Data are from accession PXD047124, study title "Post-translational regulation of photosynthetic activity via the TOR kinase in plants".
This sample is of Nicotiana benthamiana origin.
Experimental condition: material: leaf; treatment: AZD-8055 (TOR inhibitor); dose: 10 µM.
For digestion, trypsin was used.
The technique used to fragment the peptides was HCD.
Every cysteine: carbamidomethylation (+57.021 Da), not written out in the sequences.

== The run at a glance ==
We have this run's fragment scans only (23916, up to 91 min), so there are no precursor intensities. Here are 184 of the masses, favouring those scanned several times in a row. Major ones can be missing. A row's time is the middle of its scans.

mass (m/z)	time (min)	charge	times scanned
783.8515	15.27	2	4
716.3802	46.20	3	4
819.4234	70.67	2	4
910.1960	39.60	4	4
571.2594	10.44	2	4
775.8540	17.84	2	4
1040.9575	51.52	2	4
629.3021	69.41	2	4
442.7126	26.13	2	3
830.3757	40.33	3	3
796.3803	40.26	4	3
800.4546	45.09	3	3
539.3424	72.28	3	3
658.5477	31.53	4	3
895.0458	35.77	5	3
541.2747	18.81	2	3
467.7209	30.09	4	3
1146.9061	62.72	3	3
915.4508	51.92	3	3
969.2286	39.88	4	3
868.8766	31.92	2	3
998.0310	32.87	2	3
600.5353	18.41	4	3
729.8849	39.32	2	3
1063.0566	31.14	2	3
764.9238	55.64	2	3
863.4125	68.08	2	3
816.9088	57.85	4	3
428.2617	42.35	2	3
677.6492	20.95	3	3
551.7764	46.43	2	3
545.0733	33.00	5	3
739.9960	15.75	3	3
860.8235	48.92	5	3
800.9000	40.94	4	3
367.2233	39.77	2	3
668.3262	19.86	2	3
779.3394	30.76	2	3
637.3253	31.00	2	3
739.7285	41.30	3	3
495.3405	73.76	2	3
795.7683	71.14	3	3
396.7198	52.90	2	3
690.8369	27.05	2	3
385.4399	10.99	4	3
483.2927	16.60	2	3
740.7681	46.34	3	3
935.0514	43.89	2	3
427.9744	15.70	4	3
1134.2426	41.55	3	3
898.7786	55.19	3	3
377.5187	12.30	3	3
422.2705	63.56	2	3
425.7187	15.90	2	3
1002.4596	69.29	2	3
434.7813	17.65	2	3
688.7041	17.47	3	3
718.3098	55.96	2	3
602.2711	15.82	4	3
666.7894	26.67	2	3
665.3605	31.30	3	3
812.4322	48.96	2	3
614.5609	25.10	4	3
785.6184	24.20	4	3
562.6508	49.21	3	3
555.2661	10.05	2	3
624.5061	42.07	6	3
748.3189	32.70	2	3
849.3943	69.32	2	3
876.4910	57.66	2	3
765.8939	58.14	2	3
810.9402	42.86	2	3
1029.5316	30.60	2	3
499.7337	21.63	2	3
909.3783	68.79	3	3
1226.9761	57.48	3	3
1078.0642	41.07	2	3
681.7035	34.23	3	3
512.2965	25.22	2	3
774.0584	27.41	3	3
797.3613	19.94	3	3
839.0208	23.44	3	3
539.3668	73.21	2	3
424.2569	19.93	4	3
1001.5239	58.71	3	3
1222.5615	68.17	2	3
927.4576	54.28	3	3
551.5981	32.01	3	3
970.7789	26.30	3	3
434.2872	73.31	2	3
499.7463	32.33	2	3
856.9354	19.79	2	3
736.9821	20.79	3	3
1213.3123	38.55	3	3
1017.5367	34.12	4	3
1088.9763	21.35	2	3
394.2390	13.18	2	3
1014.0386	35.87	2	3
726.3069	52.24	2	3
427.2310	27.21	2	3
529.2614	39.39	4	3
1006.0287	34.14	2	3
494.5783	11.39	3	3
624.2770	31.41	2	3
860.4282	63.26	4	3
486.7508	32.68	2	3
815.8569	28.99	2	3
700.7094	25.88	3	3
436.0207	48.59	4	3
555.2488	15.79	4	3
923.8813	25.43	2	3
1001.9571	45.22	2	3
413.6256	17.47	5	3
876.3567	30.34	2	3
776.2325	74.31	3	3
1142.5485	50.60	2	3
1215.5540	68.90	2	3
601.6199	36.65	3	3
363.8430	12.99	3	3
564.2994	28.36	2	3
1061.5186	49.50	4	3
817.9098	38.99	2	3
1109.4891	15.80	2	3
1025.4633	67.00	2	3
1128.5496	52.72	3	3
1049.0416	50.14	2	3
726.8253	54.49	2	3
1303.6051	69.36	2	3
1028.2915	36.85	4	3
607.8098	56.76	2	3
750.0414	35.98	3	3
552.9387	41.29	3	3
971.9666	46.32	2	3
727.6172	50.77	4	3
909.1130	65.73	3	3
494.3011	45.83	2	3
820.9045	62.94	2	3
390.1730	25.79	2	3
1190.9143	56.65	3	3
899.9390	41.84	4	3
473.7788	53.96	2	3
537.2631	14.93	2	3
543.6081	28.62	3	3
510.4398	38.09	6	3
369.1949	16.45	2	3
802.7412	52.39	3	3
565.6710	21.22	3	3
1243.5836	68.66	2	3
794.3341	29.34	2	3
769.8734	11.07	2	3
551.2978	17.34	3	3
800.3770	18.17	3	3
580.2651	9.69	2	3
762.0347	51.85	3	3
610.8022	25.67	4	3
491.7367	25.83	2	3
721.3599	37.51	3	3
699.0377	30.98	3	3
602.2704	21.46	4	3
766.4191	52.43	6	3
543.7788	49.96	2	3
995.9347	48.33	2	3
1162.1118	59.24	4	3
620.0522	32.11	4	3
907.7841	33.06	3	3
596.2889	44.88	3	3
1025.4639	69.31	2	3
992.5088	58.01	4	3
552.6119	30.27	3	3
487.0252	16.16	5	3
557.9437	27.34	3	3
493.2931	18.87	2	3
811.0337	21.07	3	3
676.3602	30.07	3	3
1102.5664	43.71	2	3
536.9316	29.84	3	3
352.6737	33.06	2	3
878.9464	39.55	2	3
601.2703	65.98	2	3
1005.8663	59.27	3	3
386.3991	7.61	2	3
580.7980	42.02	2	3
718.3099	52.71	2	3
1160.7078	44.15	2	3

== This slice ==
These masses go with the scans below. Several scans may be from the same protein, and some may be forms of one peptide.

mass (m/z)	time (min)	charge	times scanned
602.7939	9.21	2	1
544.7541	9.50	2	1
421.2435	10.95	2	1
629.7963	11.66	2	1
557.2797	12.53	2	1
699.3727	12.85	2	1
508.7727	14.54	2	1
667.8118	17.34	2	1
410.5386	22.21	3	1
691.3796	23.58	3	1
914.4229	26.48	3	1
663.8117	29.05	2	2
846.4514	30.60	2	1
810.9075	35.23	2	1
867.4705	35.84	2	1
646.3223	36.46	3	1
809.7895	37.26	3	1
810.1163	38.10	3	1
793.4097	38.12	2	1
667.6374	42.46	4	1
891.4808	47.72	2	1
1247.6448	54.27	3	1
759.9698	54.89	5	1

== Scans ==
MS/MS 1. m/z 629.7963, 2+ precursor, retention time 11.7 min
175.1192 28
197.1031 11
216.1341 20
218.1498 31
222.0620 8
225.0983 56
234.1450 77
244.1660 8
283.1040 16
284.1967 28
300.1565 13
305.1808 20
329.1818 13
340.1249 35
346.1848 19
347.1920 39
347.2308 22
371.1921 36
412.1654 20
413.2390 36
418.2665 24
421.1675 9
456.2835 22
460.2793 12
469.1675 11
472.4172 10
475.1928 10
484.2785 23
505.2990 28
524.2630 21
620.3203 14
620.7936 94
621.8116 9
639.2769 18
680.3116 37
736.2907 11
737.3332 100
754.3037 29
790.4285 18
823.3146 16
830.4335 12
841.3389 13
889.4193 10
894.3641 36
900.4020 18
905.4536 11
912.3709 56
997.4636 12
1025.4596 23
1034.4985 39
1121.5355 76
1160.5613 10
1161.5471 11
Fragment ions:
- 197.1031: a2
- 216.1341: y2-H2O
- 225.0983: b2
- 234.1450: y2
- 347.2308: y3
- 412.1654: b8-H2O²⁺
- 418.2665: y4
- 421.1675: b8²⁺
- 469.1675: b4
- 505.2990: y5
- 620.3203: y6
- 620.7936: precursor-H2O²⁺
- 639.2769: b6
- 736.2907: b7-H2O
- 754.3037: b7
- 790.4285: y8
- 823.3146: b8-H2O
- 841.3389: b8
- 894.3641: b9-H2O
- 905.4536: y9
- 912.3709: b9
- 997.4636: a10
- 1025.4596: b10
- 1034.4985: y10
- 1121.5355: y11
Ranked matches:
#1 HSEDAVDSAISK - 99%

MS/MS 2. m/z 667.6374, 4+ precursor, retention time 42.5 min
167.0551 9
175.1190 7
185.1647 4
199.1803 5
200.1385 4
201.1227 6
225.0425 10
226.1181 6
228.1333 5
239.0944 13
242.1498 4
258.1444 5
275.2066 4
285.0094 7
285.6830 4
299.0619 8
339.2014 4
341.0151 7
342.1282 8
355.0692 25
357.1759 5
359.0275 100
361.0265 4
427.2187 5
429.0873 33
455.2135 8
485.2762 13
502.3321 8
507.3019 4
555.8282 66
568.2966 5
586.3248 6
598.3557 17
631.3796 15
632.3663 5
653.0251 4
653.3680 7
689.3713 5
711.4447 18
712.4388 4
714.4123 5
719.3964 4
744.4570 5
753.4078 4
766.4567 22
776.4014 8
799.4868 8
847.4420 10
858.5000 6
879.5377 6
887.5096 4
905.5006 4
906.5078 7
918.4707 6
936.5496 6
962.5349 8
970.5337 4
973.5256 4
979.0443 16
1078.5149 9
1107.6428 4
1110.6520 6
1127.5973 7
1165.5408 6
Fragment ions:
- 275.2066: y2
- 339.2014: int LPQ
- 357.1759: int LQD
- 485.2762: b4
- 502.3321: y4
- 598.3557: b5
- 631.3796: y5
- 653.0251: y17³⁺
- 711.4447: b6
- 714.4123: b12²⁺
- 744.4570: y6
- 753.4078: y13²⁺
- 799.4868: b14²⁺
- 858.5000: y7
- 905.5006: b16²⁺
- 936.5496: b8
- 962.5349: b17²⁺
- 970.5337: y17-NH3²⁺
- 973.5256: y8
- 979.0443: y17²⁺
- 1127.5973: y10
Ranked matches:
#1 KLQDILPQIIHQLGPDNLENLKK - 99%

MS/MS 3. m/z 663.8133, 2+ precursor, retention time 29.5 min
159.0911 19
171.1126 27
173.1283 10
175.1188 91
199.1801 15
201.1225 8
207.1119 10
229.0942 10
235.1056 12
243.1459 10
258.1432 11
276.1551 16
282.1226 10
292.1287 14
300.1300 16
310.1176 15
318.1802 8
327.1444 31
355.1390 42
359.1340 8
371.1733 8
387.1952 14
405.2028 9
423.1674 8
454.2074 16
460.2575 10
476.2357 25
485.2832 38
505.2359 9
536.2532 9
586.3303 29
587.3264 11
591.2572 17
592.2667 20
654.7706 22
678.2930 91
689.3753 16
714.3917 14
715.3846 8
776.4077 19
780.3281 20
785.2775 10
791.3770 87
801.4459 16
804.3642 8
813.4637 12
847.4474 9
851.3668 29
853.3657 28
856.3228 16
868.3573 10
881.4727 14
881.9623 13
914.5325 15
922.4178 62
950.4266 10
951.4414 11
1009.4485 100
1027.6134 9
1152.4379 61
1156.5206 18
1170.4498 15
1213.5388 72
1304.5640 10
Fragment ions:
- 171.1126: b2
- 173.1283: int IS-CO
- 201.1225: int IS
- 207.1119: int FS-CO
- 235.1056: int FS
- 258.1432: y2-H2O
- 276.1551: y2
- 292.1287: int GFS
- 318.1802: b3
- 423.1674: int GFSM
- 476.2357: y4
- 536.2532: b5
- 591.2572: y5
- 678.2930: y6
- 791.3770: y7
- 1009.4485: y9
- 1156.5206: y10
- 1213.5388: y11
Ranked matches:
#1 IGFSMISDAEEK - 99%

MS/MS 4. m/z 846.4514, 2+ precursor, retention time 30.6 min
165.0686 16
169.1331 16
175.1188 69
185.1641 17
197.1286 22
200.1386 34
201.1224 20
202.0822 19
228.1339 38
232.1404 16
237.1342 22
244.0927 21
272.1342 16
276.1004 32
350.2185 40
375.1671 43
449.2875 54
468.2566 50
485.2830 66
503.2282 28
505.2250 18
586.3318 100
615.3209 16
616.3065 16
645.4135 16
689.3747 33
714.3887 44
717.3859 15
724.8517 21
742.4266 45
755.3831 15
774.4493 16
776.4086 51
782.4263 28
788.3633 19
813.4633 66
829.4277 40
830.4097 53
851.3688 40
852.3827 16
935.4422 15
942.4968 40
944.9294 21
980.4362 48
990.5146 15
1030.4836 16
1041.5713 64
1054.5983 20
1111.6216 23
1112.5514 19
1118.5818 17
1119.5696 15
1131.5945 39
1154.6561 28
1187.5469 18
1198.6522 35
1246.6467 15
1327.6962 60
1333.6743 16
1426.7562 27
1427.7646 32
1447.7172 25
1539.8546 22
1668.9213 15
Fragment ions:
- 185.1641: a2
- 350.2185: b3
- 449.2875: b4
- 645.4135: b6
- 774.4493: b7
- 1118.5818: b11
- 1246.6467: b12
- 1333.6743: b13
- 1447.7172: b14
Ranked matches:
#1 LVHVPVEAGSEQSNLL - 90%

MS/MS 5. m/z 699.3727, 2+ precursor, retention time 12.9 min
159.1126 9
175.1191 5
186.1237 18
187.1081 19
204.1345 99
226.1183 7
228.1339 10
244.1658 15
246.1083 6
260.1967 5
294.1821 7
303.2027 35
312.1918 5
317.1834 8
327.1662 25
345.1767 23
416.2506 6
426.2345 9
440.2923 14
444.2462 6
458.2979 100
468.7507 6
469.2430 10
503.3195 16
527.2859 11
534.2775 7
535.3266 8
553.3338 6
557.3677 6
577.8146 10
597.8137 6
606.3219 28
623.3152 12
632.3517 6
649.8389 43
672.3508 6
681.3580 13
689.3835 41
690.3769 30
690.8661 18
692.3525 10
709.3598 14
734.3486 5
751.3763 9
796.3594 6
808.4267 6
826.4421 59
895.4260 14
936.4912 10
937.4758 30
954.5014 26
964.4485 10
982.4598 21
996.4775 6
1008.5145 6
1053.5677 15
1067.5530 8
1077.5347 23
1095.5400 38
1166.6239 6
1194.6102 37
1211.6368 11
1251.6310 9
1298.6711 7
Fragment ions:
- 159.1126: a2
- 186.1237: y2-H2O
- 187.1081: b2
- 204.1345: y2
- 226.1183: b3-H2O
- 228.1339: int VQ
- 246.1083: int SGT
- 303.2027: y3
- 317.1834: a4
- 327.1662: b4-H2O
- 345.1767: b4
- 416.2506: a5
- 426.2345: b5-H2O
- 444.2462: b5
- 468.7507: y9-H2O²⁺
- 469.2430: y9-NH3²⁺
- 503.3195: y5
- 527.2859: y10²⁺
- 577.8146: y11²⁺
- 597.8137: b12²⁺
- 606.3219: y12²⁺
- 649.8389: y13²⁺
- 672.3508: y7-NH3
- 689.3835: y7
- 690.8661: precursor-NH3²⁺
- 709.3598: b7
- 808.4267: y8-H2O
- 826.4421: y8
- 895.4260: b9
- 936.4912: y9-H2O
- 937.4758: y9-NH3
- 954.5014: y9
- 964.4485: b10-H2O
- 982.4598: b10
- 1053.5677: y10
- 1067.5530: a11
- 1077.5347: b11-H2O
- 1095.5400: b11
- 1166.6239: a12
- 1194.6102: b12
- 1211.6368: y12
- 1251.6310: b13
- 1298.6711: y13
Ranked matches:
#1 VSGTVQHGESLVGK - 99%

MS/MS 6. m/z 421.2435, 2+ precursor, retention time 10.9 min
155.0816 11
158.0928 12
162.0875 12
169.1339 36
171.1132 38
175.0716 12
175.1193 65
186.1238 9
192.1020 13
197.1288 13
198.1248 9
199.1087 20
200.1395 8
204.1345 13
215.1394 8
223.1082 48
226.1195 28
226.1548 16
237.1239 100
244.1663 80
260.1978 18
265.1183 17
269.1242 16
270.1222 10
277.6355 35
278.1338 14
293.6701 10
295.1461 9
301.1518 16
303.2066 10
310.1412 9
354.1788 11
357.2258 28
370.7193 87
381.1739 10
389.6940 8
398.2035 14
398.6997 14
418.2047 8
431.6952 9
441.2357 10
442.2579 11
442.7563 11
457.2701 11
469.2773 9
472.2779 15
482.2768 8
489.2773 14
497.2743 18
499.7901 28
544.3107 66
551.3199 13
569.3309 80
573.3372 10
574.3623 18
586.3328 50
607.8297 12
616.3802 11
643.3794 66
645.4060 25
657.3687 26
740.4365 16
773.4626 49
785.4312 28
Fragment ions:
- 171.1132: a2
- 199.1087: b2
- 226.1548: y2-H2O
- 244.1663: y2
- 301.1518: int VSN
- 370.7193: y7²⁺
- 398.2035: int PVSN
- 497.2743: int PVSNV
- 544.3107: y5
- 643.3794: y6
- 740.4365: y7
Ranked matches:
#1 TPVSNVPK - 99%

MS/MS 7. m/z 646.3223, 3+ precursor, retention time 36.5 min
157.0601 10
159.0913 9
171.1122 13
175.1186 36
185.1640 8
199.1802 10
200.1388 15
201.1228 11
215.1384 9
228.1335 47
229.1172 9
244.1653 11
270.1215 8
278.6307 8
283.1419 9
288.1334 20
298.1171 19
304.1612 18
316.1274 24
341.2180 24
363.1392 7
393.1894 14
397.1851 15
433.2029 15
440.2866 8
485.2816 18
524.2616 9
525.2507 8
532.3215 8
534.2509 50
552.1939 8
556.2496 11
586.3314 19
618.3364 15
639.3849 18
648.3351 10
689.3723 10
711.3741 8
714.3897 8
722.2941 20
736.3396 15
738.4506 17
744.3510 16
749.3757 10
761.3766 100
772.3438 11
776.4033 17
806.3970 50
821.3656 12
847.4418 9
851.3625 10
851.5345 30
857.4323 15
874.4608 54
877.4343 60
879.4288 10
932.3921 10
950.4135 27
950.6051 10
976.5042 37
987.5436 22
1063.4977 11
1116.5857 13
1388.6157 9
Fragment ions:
- 171.1122: b2
- 175.1186: y1
- 304.1612: y2
- 341.2180: int IIN
- 433.2029: y3
- 534.2509: y4
- 722.2941: b7
- 744.3510: y6-NH3
- 761.3766: y6
- 821.3656: b8
- 857.4323: y7-NH3
- 874.4608: y7
- 932.3921: b9-H2O
- 950.4135: b9
- 987.5436: y8
- 1063.4977: b10
- 1116.5857: y9
Ranked matches:
#1 VAYTDGDVEIINLTEER - 99%

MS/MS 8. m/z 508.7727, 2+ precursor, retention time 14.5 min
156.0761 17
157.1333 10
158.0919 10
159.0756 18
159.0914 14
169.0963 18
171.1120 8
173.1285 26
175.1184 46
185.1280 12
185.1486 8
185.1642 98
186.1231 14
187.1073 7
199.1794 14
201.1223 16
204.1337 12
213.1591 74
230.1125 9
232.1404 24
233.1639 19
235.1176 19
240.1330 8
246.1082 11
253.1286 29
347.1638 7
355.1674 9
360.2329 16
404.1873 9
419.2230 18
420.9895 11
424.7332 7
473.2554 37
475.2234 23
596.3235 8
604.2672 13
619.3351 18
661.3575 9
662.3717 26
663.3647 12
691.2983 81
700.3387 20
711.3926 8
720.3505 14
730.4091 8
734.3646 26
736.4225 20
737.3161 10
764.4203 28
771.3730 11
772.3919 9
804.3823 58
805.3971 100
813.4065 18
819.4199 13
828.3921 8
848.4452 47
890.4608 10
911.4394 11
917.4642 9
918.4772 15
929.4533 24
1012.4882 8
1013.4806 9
Fragment ions:
- 158.0919: y1-NH3
- 175.1184: y1
- 185.1642: a2
- 213.1591: b2
- 232.1404: y2
- 347.1638: y3
- 404.1873: y4
- 475.2234: y5
- 604.2672: y6
- 691.2983: y7
- 804.3823: y8
- 917.4642: y9
Ranked matches:
#1 VLISEAGDGR - 99%

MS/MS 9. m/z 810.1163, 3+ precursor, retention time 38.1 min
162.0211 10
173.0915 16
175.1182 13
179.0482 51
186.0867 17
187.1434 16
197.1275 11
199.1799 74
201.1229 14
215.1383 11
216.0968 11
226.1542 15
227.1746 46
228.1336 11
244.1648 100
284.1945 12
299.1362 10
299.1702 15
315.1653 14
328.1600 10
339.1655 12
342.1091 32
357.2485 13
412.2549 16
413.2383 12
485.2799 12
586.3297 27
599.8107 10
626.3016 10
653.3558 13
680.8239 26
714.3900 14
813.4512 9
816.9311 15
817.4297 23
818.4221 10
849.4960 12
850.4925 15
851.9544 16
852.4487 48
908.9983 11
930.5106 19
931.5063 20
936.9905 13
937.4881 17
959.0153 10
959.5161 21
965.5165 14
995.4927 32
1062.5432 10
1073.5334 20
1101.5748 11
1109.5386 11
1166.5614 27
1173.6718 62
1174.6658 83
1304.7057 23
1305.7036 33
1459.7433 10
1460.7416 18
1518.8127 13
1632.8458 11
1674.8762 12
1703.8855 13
Fragment ions:
- 186.0867: int GQ
- 187.1434: int TI-CO
- 197.1275: int TI-H2O
- 199.1799: a2
- 201.1229: int VT
- 215.1383: int TI
- 226.1542: y2-H2O
- 227.1746: b2
- 228.1336: int QV
- 244.1648: y2
- 284.1945: b3
- 299.1702: int LGQ
- 328.1600: int NGGV
- 357.2485: y3
- 412.2549: b4
- 653.3558: y11²⁺
- 816.9311: y15²⁺
- 817.4297: y15²⁺ iso1
- 849.4960: y7
- 852.4487: y16²⁺
- 908.9983: y17²⁺
- 959.5161: y18²⁺
- 1101.5748: y21²⁺
- 1174.6658: y10
- 1305.7036: y11
- 1518.8127: y14
- 1632.8458: y15
- 1703.8855: y16
Ranked matches:
#1 LLGQVTIANGGVMPN(+0.98)IHQNLLPK - 30%
#2 ILGQVTIANGGVMPN(+0.98)IHQNLLPK - 30%
#3 LLGQVTIANGGVMPNIHQ(+0.98)NLLPK - 20%
#4 LLGQVTIANGGVMPNIHQN(+0.98)LLPK - 10%

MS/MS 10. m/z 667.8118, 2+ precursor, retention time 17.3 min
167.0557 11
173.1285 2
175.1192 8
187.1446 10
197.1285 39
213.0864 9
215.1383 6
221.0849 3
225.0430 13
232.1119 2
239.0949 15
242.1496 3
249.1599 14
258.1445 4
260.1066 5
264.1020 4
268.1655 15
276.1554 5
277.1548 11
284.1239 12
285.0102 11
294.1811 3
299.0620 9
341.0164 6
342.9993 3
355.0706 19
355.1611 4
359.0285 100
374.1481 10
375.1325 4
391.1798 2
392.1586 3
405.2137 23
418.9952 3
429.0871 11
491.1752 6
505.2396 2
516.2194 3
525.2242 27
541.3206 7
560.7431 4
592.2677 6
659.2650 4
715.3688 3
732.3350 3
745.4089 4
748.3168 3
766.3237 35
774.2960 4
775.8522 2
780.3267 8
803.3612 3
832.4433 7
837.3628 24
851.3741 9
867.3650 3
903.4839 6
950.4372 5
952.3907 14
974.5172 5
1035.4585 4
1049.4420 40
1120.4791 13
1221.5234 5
Fragment ions:
- 187.1446: a2
- 197.1285: b2-H2O
- 215.1383: b2
- 258.1445: y2-H2O
- 268.1655: b3-H2O
- 276.1554: y2
- 284.1239: int APD
- 355.1611: int APDA
- 391.1798: y3
- 491.1752: int PYDD
- 516.2194: y9-H2O²⁺
- 525.2242: y9²⁺
- 560.7431: y10²⁺
- 659.2650: int PDAPYD
- 748.3168: y6-H2O
- 766.3237: y6
- 837.3628: y7
- 952.3907: y8
- 1049.4420: y9
- 1120.4791: y10
- 1221.5234: y11
Ranked matches:
#1 ITAPDAPYDDEK - 99%

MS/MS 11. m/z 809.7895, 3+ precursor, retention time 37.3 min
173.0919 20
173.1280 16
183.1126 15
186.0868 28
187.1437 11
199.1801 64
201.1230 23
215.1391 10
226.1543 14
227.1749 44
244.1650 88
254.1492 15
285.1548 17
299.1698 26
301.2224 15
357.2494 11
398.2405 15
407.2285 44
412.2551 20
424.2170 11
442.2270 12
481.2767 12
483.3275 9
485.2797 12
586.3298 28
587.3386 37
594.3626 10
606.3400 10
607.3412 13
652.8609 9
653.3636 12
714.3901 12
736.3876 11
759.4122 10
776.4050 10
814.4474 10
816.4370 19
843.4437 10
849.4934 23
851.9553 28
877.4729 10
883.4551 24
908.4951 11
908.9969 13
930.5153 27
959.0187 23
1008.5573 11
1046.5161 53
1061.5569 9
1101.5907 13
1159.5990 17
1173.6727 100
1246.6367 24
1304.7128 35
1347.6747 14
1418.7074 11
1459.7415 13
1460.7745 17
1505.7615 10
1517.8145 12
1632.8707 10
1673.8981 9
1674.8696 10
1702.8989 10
Fragment ions:
- 173.1280: int VT-CO
- 183.1126: int VT-H2O
- 186.0868: int GQ
- 187.1437: int TI-CO
- 199.1801: a2
- 201.1230: int VT
- 215.1391: int TI
- 226.1543: y2-H2O
- 227.1749: b2
- 244.1650: y2
- 285.1548: int GQV
- 299.1698: int LGQ
- 357.2494: y3
- 398.2405: int LGQV
- 412.2551: b4
- 587.3386: y10²⁺
- 594.3626: b6-H2O
- 652.8609: y11²⁺
- 653.3636: y11²⁺ iso1
- 759.4122: y14²⁺
- 816.4370: y15²⁺
- 843.4437: y16-NH3²⁺
- 849.4934: y7
- 851.9553: y16²⁺
- 908.4951: y17²⁺
- 908.9969: y17²⁺ iso1
- 959.0187: y18²⁺
- 1008.5573: y19²⁺
- 1173.6727: y10
- 1304.7128: y11
- 1517.8145: y14
- 1702.8989: y16
Ranked matches:
#1 LLGQVTIANGGVMPNIHQNLLPK - 50%
#2 ILGQVTIANGGVMPNIHQNLLPK - 50%
The sequence fits with Ile and with Leu.

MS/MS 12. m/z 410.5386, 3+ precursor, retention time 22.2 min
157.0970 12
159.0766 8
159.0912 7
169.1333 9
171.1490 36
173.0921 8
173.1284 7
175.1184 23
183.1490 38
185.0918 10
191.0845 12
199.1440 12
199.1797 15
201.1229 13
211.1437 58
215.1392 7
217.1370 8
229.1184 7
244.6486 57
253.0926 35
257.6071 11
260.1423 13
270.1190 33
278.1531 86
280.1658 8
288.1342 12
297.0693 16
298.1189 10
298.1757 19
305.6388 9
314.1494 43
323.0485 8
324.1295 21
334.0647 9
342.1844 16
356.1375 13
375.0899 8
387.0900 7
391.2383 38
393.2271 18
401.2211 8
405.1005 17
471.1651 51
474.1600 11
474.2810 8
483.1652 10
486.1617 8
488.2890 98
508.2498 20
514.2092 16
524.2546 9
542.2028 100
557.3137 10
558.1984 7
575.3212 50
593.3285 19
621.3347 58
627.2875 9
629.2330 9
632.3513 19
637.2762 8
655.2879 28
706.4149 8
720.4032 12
Fragment ions:
- 157.0970: int SP-CO
- 173.1284: int LS-CO
- 183.1490: int PL-CO
- 185.0918: int SP
- 191.0845: a2
- 201.1229: int LS
- 211.1437: int PL
- 244.6486: y4²⁺
- 253.0926: int HD
- 260.1423: y2-H2O
- 278.1531: y2
- 280.1658: int LSP-H2O
- 298.1757: int LSP
- 324.1295: int HDA
- 342.1844: int PLM
- 356.1375: b3
- 391.2383: y3
- 471.1651: b4
- 488.2890: y4
- 514.2092: a5
- 542.2028: b5
- 557.3137: y5-H2O
- 575.3212: y5
- 627.2875: a6
- 637.2762: b6-H2O
- 655.2879: b6
Ranked matches:
#1 SMHDALSPLMK - 99%

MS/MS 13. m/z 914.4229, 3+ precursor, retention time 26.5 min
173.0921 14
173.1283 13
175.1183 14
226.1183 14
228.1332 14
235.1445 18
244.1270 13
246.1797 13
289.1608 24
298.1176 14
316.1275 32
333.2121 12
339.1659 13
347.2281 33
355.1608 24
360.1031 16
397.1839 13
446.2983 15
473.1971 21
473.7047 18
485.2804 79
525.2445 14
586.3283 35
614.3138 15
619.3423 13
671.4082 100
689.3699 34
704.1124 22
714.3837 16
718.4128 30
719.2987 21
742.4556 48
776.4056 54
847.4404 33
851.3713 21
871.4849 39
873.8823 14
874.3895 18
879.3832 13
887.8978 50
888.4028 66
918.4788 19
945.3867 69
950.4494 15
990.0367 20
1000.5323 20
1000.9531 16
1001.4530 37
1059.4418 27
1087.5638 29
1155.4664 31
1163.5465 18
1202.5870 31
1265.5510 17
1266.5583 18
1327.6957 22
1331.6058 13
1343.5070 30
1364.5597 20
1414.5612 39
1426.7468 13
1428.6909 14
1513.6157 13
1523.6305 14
Fragment ions:
- 235.1445: a2
- 246.1797: y2
- 347.2281: y3
- 360.1031: int DED
- 446.2983: y4
- 619.3423: b5
- 671.4082: y6
- 718.4128: b6
- 742.4556: y7
- 871.4849: y8
- 1000.5323: y9
- 1087.5638: y10
- 1163.5465: b10
- 1202.5870: y11
Ranked matches:
#1 VYDKIVNDDTMDEDSEEAPQVTVK at M+1 - 99%

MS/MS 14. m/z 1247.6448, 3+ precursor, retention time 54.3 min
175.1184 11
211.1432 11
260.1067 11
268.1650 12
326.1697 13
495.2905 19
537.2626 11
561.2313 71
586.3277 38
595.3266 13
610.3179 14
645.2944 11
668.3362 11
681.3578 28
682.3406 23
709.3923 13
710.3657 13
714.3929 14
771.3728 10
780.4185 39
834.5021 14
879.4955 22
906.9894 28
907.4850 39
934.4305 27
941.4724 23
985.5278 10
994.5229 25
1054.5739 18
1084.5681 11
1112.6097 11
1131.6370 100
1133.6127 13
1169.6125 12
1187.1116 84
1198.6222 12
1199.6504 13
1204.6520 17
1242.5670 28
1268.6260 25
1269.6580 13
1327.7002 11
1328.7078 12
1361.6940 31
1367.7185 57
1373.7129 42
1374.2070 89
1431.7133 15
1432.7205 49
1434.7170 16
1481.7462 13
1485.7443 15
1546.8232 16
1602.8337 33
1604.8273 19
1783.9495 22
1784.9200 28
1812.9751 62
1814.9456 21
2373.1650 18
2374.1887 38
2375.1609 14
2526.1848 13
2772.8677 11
Fragment ions:
- 211.1432: int PL
- 268.1650: int GPL
- 326.1697: int DPL
- 495.2905: b6
- 561.2313: int PGGSFD
- 681.3578: b8
- 780.4185: b9
- 834.5021: y7
- 879.4955: b10
- 906.9894: y17²⁺
- 907.4850: y17²⁺ iso1
- 994.5229: b11
- 1131.6370: y10
- 1187.1116: y23²⁺
- 1204.6520: b13
- 1268.6260: y24²⁺
- 1361.6940: y12
- 1367.7185: b14
- 1373.7129: y26²⁺
- 1374.2070: y26²⁺ iso1
- 1432.7205: y13
- 1602.8337: y15
- 1812.9751: y17
- 2373.1650: y23
Ranked matches:
#1 VAGGPLGEVVDPLYPGGSFDPLGLADDPEAFAELKVK at M+1 - 90%

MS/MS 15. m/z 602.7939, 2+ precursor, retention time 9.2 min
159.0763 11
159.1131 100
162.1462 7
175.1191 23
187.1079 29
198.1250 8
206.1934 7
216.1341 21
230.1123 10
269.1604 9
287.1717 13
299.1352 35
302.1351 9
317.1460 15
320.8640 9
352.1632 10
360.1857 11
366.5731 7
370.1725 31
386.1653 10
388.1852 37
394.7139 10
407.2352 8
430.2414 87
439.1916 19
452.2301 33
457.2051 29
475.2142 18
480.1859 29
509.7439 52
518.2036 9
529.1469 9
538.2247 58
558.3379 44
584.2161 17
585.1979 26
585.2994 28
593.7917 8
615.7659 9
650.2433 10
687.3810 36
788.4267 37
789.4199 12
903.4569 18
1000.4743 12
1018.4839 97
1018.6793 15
Fragment ions:
- 159.0763: int SA
- 159.1131: a2
- 175.1191: y1
- 187.1079: b2
- 302.1351: b3
- 394.7139: y7²⁺
- 430.2414: y4
- 452.2301: y8²⁺
- 509.7439: y9²⁺
- 558.3379: y5
- 593.7917: precursor-H2O²⁺
- 687.3810: y6
- 788.4267: y7
- 903.4569: y8
- 1000.4743: y9-H2O
- 1018.4839: y9
Ranked matches:
#1 SVDDTEKPSAR - 99%

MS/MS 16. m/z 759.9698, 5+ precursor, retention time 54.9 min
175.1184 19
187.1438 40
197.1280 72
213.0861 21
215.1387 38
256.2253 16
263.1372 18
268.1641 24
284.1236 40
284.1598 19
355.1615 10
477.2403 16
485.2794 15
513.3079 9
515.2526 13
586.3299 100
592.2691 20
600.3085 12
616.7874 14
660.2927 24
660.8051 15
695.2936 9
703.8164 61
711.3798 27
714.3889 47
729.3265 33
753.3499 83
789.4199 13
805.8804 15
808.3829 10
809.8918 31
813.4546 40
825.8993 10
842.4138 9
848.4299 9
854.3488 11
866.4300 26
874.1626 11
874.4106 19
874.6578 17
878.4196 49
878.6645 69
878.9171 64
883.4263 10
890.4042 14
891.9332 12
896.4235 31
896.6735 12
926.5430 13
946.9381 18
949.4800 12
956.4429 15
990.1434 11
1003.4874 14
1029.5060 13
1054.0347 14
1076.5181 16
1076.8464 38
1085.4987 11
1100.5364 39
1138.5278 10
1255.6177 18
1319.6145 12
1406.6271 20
Fragment ions:
- 175.1184: y1
- 187.1438: a2
- 197.1280: b2-H2O
- 215.1387: b2
- 268.1641: b3-H2O
- 284.1236: int APD
- 355.1615: int APDA
- 477.2403: y4
- 592.2691: y5
- 616.7874: y10²⁺
- 660.2927: y11²⁺
- 695.2936: y12-NH3²⁺
- 703.8164: y12²⁺
- 729.3265: y6
- 753.3499: y13²⁺
- 809.8918: y14²⁺
- 842.4138: y7
- 866.4300: y15²⁺
- 956.4429: y8
- 1076.5181: y27³⁺
- 1076.8464: y27³⁺ iso1
- 1085.4987: y9
- 1138.5278: y29³⁺
- 1319.6145: y11
- 1406.6271: y12
Ranked matches:
#1 ITAPDAPYDDEKMKDVFQLIVSSFENLHDQSSR - 99%

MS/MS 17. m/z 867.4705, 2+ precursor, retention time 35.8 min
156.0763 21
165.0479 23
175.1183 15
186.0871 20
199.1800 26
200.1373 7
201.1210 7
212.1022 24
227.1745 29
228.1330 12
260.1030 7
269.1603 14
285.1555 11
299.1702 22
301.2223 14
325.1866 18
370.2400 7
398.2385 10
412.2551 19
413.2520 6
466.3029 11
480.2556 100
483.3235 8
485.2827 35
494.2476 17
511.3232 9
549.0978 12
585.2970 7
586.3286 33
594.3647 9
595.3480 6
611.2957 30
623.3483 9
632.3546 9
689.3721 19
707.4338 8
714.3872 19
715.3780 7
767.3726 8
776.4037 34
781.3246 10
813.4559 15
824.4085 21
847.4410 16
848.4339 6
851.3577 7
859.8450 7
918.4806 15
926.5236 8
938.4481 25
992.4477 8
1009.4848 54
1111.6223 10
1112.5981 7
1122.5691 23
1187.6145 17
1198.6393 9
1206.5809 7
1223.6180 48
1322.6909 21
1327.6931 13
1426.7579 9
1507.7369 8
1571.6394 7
Fragment ions:
- 156.0763: y1
- 186.0871: int GQ
- 199.1800: a2
- 200.1373: int QV-CO
- 201.1210: int VT
- 212.1022: int PN
- 227.1745: b2
- 228.1330: int QV
- 269.1603: y2
- 285.1555: int GQV
- 299.1702: int LGQ
- 325.1866: int PNI
- 398.2385: int LGQV
- 412.2551: b4
- 480.2556: y4
- 511.3232: b5
- 594.3647: b6-H2O
- 595.3480: b6-NH3
- 611.2957: y5
- 824.4085: y8
- 938.4481: y9
- 1009.4848: y10
- 1122.5691: y11
- 1206.5809: y12-NH3
- 1223.6180: y12
- 1322.6909: y13
Ranked matches:
#1 LLGQVTIANGGVMPNIH - 50%
#2 ILGQVTIANGGVMPNIH - 50%
The sequence fits with Ile and with Leu.

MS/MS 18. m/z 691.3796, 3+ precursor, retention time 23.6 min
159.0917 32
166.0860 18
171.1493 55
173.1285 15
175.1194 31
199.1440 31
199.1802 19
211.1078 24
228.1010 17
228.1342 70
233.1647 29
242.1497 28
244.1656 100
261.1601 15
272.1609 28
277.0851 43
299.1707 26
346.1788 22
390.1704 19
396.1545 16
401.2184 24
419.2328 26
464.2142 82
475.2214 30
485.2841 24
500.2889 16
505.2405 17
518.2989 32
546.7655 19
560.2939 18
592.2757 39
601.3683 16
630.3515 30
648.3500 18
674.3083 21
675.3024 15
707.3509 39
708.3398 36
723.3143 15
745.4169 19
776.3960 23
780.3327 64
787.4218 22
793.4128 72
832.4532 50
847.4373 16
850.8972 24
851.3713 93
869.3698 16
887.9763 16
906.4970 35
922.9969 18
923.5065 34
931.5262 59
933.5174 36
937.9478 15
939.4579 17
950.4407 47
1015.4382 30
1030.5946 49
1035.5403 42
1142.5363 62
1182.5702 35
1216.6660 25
Fragment ions:
- 159.0917: imm(W)
- 211.1078: b2-NH3
- 228.1342: b2
- 299.1707: b3
- 601.3683: y5
- 745.4169: y7
- 787.4218: y15²⁺
- 832.4532: y8
- 922.9969: y18²⁺
- 923.5065: y18²⁺ iso1
- 931.5262: y9
- 1030.5946: y10
- 1216.6660: y11
Ranked matches:
#1 VQASIAANTWVVSGSPQTKK - 90%

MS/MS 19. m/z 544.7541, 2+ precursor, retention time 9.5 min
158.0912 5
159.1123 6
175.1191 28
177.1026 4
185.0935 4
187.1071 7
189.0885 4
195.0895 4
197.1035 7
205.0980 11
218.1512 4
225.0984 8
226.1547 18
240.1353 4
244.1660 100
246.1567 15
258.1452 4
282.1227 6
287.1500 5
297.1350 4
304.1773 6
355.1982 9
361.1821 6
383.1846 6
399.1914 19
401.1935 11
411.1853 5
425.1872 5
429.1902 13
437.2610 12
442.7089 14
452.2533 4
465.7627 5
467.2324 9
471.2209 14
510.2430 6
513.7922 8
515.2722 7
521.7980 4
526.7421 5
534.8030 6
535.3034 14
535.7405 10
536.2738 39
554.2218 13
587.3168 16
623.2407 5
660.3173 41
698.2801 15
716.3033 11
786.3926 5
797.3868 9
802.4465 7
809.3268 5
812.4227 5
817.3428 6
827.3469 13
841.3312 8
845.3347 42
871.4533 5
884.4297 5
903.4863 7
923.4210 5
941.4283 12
Fragment ions:
- 177.1026: a2
- 195.0895: int HG
- 197.1035: int SH-CO
- 205.0980: b2
- 225.0984: int SH
- 226.1547: y2-H2O
- 244.1660: y2
- 282.1227: int GSH
- 355.1982: y3-H2O
- 399.1914: y7²⁺
- 401.1935: a4
- 411.1853: b4-H2O
- 429.1902: b4
- 442.7089: y8²⁺
- 471.2209: y9²⁺
- 535.7405: precursor-H2O²⁺
- 660.3173: y6
- 698.2801: b7-H2O
- 716.3033: b7
- 797.3868: y7
- 827.3469: b8-H2O
- 845.3347: b8
- 923.4210: y9-H2O
- 941.4283: y9
Ranked matches:
#1 FGSHGTEEPK - 99%

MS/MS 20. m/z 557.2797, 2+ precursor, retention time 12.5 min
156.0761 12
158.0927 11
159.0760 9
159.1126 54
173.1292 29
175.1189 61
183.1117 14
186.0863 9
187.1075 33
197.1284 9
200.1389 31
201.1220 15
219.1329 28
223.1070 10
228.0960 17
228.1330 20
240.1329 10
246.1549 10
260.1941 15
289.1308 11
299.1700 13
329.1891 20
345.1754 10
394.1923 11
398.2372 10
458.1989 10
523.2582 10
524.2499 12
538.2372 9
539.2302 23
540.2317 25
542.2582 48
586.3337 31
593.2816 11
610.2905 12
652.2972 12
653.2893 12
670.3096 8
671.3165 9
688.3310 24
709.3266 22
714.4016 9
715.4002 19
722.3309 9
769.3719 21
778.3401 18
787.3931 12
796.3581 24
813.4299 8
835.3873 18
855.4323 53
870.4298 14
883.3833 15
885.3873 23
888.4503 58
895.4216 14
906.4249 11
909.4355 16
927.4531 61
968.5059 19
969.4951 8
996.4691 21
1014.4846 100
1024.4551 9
Relative to scan 5, the neutral mass is about 284.19 Da lighter. The peaks in common include that scan's b2, b4 and b9. Shifted by that mass: that scan's y5 to 219.1329 (y2 here), y8 to 542.2582 (y5 here), y9 to 670.3096 (y6 here), y10 to 769.3719 (y7 here), y12 to 927.4531 (y9 here).
Fragment ions:
- 159.1126: a2
- 187.1075: b2
- 201.1220: y2-H2O
- 219.1329: y2
- 345.1754: b4
- 524.2499: y5-H2O
- 542.2582: y5
- 652.2972: y6-H2O
- 653.2893: y6-NH3
- 670.3096: y6
- 769.3719: y7
- 870.4298: y8
- 895.4216: b9
- 909.4355: y9-H2O
- 927.4531: y9
- 996.4691: y10-H2O
- 1014.4846: y10
Ranked matches:
#1 VSGTVQHGESL - 99%

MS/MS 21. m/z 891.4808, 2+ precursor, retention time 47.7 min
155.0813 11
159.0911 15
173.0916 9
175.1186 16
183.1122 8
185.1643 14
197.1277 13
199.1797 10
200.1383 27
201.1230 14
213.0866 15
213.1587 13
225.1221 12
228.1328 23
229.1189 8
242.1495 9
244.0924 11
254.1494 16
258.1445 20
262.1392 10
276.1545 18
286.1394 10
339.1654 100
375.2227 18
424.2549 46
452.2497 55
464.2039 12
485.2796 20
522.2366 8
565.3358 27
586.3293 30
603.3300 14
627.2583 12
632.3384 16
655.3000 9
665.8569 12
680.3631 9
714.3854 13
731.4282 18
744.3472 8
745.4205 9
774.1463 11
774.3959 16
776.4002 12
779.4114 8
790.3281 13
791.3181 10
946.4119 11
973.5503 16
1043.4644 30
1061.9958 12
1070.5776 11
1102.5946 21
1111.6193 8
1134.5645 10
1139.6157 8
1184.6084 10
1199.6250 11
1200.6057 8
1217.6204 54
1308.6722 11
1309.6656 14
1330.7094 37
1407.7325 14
Fragment ions:
- 197.1277: a2
- 200.1383: int IN-CO
- 201.1230: int LD-CO
- 225.1221: b2
- 228.1328: int IN
- 229.1189: int LD
- 258.1445: y2-H2O
- 276.1545: y2
- 339.1654: b3
- 375.2227: y3
- 424.2549: a4
- 452.2497: b4
- 565.3358: b5
- 603.3300: y5
- 665.8569: y11²⁺
- 680.3631: b6
- 731.4282: y6
- 779.4114: y13²⁺
- 973.5503: y8
- 1102.5946: y9
- 1199.6250: y10-H2O
- 1200.6057: y10-NH3
- 1217.6204: y10
- 1308.6722: b11
- 1309.6656: b11 iso1
- 1330.7094: y11
- 1407.7325: b12
Ranked matches:
#1 (-17.03)-QINLLDEELKEVVEK - 99%

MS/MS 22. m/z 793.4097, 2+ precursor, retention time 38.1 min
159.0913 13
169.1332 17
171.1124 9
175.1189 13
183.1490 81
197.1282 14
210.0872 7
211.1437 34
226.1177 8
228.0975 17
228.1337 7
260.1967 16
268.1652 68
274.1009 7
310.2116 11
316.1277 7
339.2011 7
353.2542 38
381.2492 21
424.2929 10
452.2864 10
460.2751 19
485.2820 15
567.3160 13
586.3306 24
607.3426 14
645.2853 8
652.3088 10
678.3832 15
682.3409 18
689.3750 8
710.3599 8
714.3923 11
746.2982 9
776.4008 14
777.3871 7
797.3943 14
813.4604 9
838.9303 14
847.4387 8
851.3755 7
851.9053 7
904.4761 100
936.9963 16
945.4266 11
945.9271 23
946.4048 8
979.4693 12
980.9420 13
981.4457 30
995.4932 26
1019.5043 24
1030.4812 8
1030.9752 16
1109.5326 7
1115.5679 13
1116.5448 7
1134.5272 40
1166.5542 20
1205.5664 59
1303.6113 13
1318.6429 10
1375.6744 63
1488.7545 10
Fragment ions:
- 171.1124: int LG
- 183.1490: a2
- 211.1437: b2
- 260.1967: y2
- 268.1652: b3
- 353.2542: a4
- 381.2492: b4
- 424.2929: a5
- 452.2864: b5
- 460.2751: y4
- 567.3160: b6
- 607.3426: y5
- 645.2853: int PEAFAE
- 678.3832: y6
- 682.3409: b7
- 904.4761: y8
- 979.4693: b10
- 1019.5043: y9
- 1134.5272: y10
- 1205.5664: y11
- 1318.6429: y12
- 1375.6744: y13
- 1488.7545: y14
Ranked matches:
#1 PLGLADDPEAFAELK - 99%

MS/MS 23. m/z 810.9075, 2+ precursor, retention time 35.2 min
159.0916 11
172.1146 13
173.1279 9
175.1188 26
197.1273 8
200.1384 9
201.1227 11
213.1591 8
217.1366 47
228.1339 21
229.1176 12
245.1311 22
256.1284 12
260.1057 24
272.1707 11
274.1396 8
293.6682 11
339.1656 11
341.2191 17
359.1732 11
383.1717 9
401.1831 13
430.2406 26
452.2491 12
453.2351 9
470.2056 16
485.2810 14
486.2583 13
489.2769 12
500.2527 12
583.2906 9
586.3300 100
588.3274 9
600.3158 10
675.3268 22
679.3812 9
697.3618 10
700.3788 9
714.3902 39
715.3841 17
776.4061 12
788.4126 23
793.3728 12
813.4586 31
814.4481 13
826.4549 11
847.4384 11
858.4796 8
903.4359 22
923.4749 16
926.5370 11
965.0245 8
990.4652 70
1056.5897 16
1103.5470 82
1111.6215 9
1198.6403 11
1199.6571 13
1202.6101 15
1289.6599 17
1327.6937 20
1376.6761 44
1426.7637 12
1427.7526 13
Fragment ions:
- 175.1188: y1
- 217.1366: a2
- 245.1311: b2
- 256.1284: int PSA
- 274.1396: int SSV
- 359.1732: int INM
- 401.1831: b4-H2O
- 430.2406: y4
- 500.2527: b5-H2O
- 675.3268: y6
- 700.3788: b7-H2O
- 788.4126: y7
- 903.4359: y8
- 990.4652: y9
- 1103.5470: y10
- 1202.6101: y11
- 1289.6599: y12
- 1376.6761: y13
Ranked matches:
#1 MISSVLSDINMPSAR - 99%

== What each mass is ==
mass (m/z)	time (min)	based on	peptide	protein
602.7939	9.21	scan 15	SVDDTEKPSAR	Neurofilament heavy polypeptide isoform X1 (A0A1U7Y487)
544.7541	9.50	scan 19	FGSHGTEEPK	Proton pump-interactor 1-like isoform X1 (A0A1U7USU9)
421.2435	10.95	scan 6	TPVSNVPK	Proton pump-interactor 1-like isoform X1 (A0A1U7USU9)
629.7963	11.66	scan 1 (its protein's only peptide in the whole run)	HSEDAVDSAISK	Uncharacterized protein isoform X1 (A0A1S3XAR5) (rests on one peptide)
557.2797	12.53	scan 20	VSGTVQHGESL	Neurofilament heavy polypeptide isoform X1 (A0A1U7Y487)
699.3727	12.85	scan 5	VSGTVQHGESLVGK	Neurofilament heavy polypeptide isoform X1 (A0A1U7Y487)
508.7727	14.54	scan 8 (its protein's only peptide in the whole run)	VLISEAGDGR	Uncharacterized protein C4F10.09c-like (A0A1U7YFS4) (rests on one peptide)
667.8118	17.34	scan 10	ITAPDAPYDDEK	Neurofilament heavy polypeptide isoform X1 (A0A1U7Y487)
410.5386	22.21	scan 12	SMHDALSPLMK	Neurofilament heavy polypeptide isoform X1 (A0A1U7Y487)
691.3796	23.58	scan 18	VQASIAANTWVVSGSPQTKK	Nascent polypeptide-associated complex subunit beta (A0A1U7YAB9)
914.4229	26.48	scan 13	VYDKIVNDDTMDEDSEEAPQVTVK at M+1	KH domain-containing protein At4g18375 (A0A1U7V720)
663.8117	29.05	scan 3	IGFSMISDAEEK	Cysteine synthase (A0A1U7W303)
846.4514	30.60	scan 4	LVHVPVEAGSEQSNLL	Proton pump-interactor 1-like isoform X1 (A0A1U7USU9)
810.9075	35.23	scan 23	MISSVLSDINMPSAR	AAA-ATPase At3g50940 (A0A1S3YKD5)
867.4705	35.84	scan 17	LLGQVTIANGGVMPNIH (I or L uncertain)	Histone H2A (A0A1U7WUM8)
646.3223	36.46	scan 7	VAYTDGDVEIINLTEER	Neurofilament heavy polypeptide isoform X1 (A0A1U7Y487)
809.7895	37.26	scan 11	LLGQVTIANGGVMPNIHQNLLPK (I or L uncertain)	Histone H2A (A0A1U7WUM8)
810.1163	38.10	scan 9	LLGQVTIANGGVMPN(+0.98)IHQNLLPK (site uncertain)	Histone H2A (A0A1U7WUM8)
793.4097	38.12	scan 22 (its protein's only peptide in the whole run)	PLGLADDPEAFAELK	Lhcb1*7 (or a close relative) (rests on one peptide)
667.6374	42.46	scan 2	KLQDILPQIIHQLGPDNLENLKK	Nascent polypeptide-associated complex subunit beta (A0A1U7YAB9)
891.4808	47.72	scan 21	(-17.03)-QINLLDEELKEVVEK	Proton pump-interactor 1-like isoform X1 (A0A1U7USU9)
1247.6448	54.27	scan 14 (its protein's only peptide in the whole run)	VAGGPLGEVVDPLYPGGSFDPLGLADDPEAFAELKVK at M+1	Lhcb1*7 (rests on one peptide)
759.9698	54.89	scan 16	ITAPDAPYDDEKMKDVFQLIVSSFENLHDQSSR	a variant or close relative of Neurofilament heavy polypeptide isoform X1 (A0A1U7Y487)

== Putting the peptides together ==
- Scans 2 and 18: 2 peptides of Nascent polypeptide-associated complex subunit beta (LOC104242433, A0A1U7YAB9, Nicotiana sylvestris). These scans cover residues 73-114 of its 164 residues.
- Scans 4, 6, 19 and 21: 4 peptides of Proton pump-interactor 1-like isoform X1 (LOC104210171, A0A1U7USU9, Nicotiana sylvestris). These scans cover residues 9-24, 42-51, 58-65 and 280-294 of its 630 residues.
- Scans 5, 7, 10, 12, 15, 16 and 20: 7 peptides of Neurofilament heavy polypeptide isoform X1 (LOC104245078, A0A1U7Y487, Nicotiana sylvestris) or of its close relatives.
- Scans 9, 11 and 17: 2 peptides of Histone H2A (LOC104227783, A0A1U7WUM8, Nicotiana sylvestris). These scans cover residues 106-128 of its 144 residues.
- Scans 14 and 22: 2 peptides of Chlorophyll a-b binding protein, chloroplastic (Lhcb1*7, O64448, Nicotiana sylvestris). These scans cover residues 178-214 of its 267 residues. 1 of the peptides could also come from a close relative.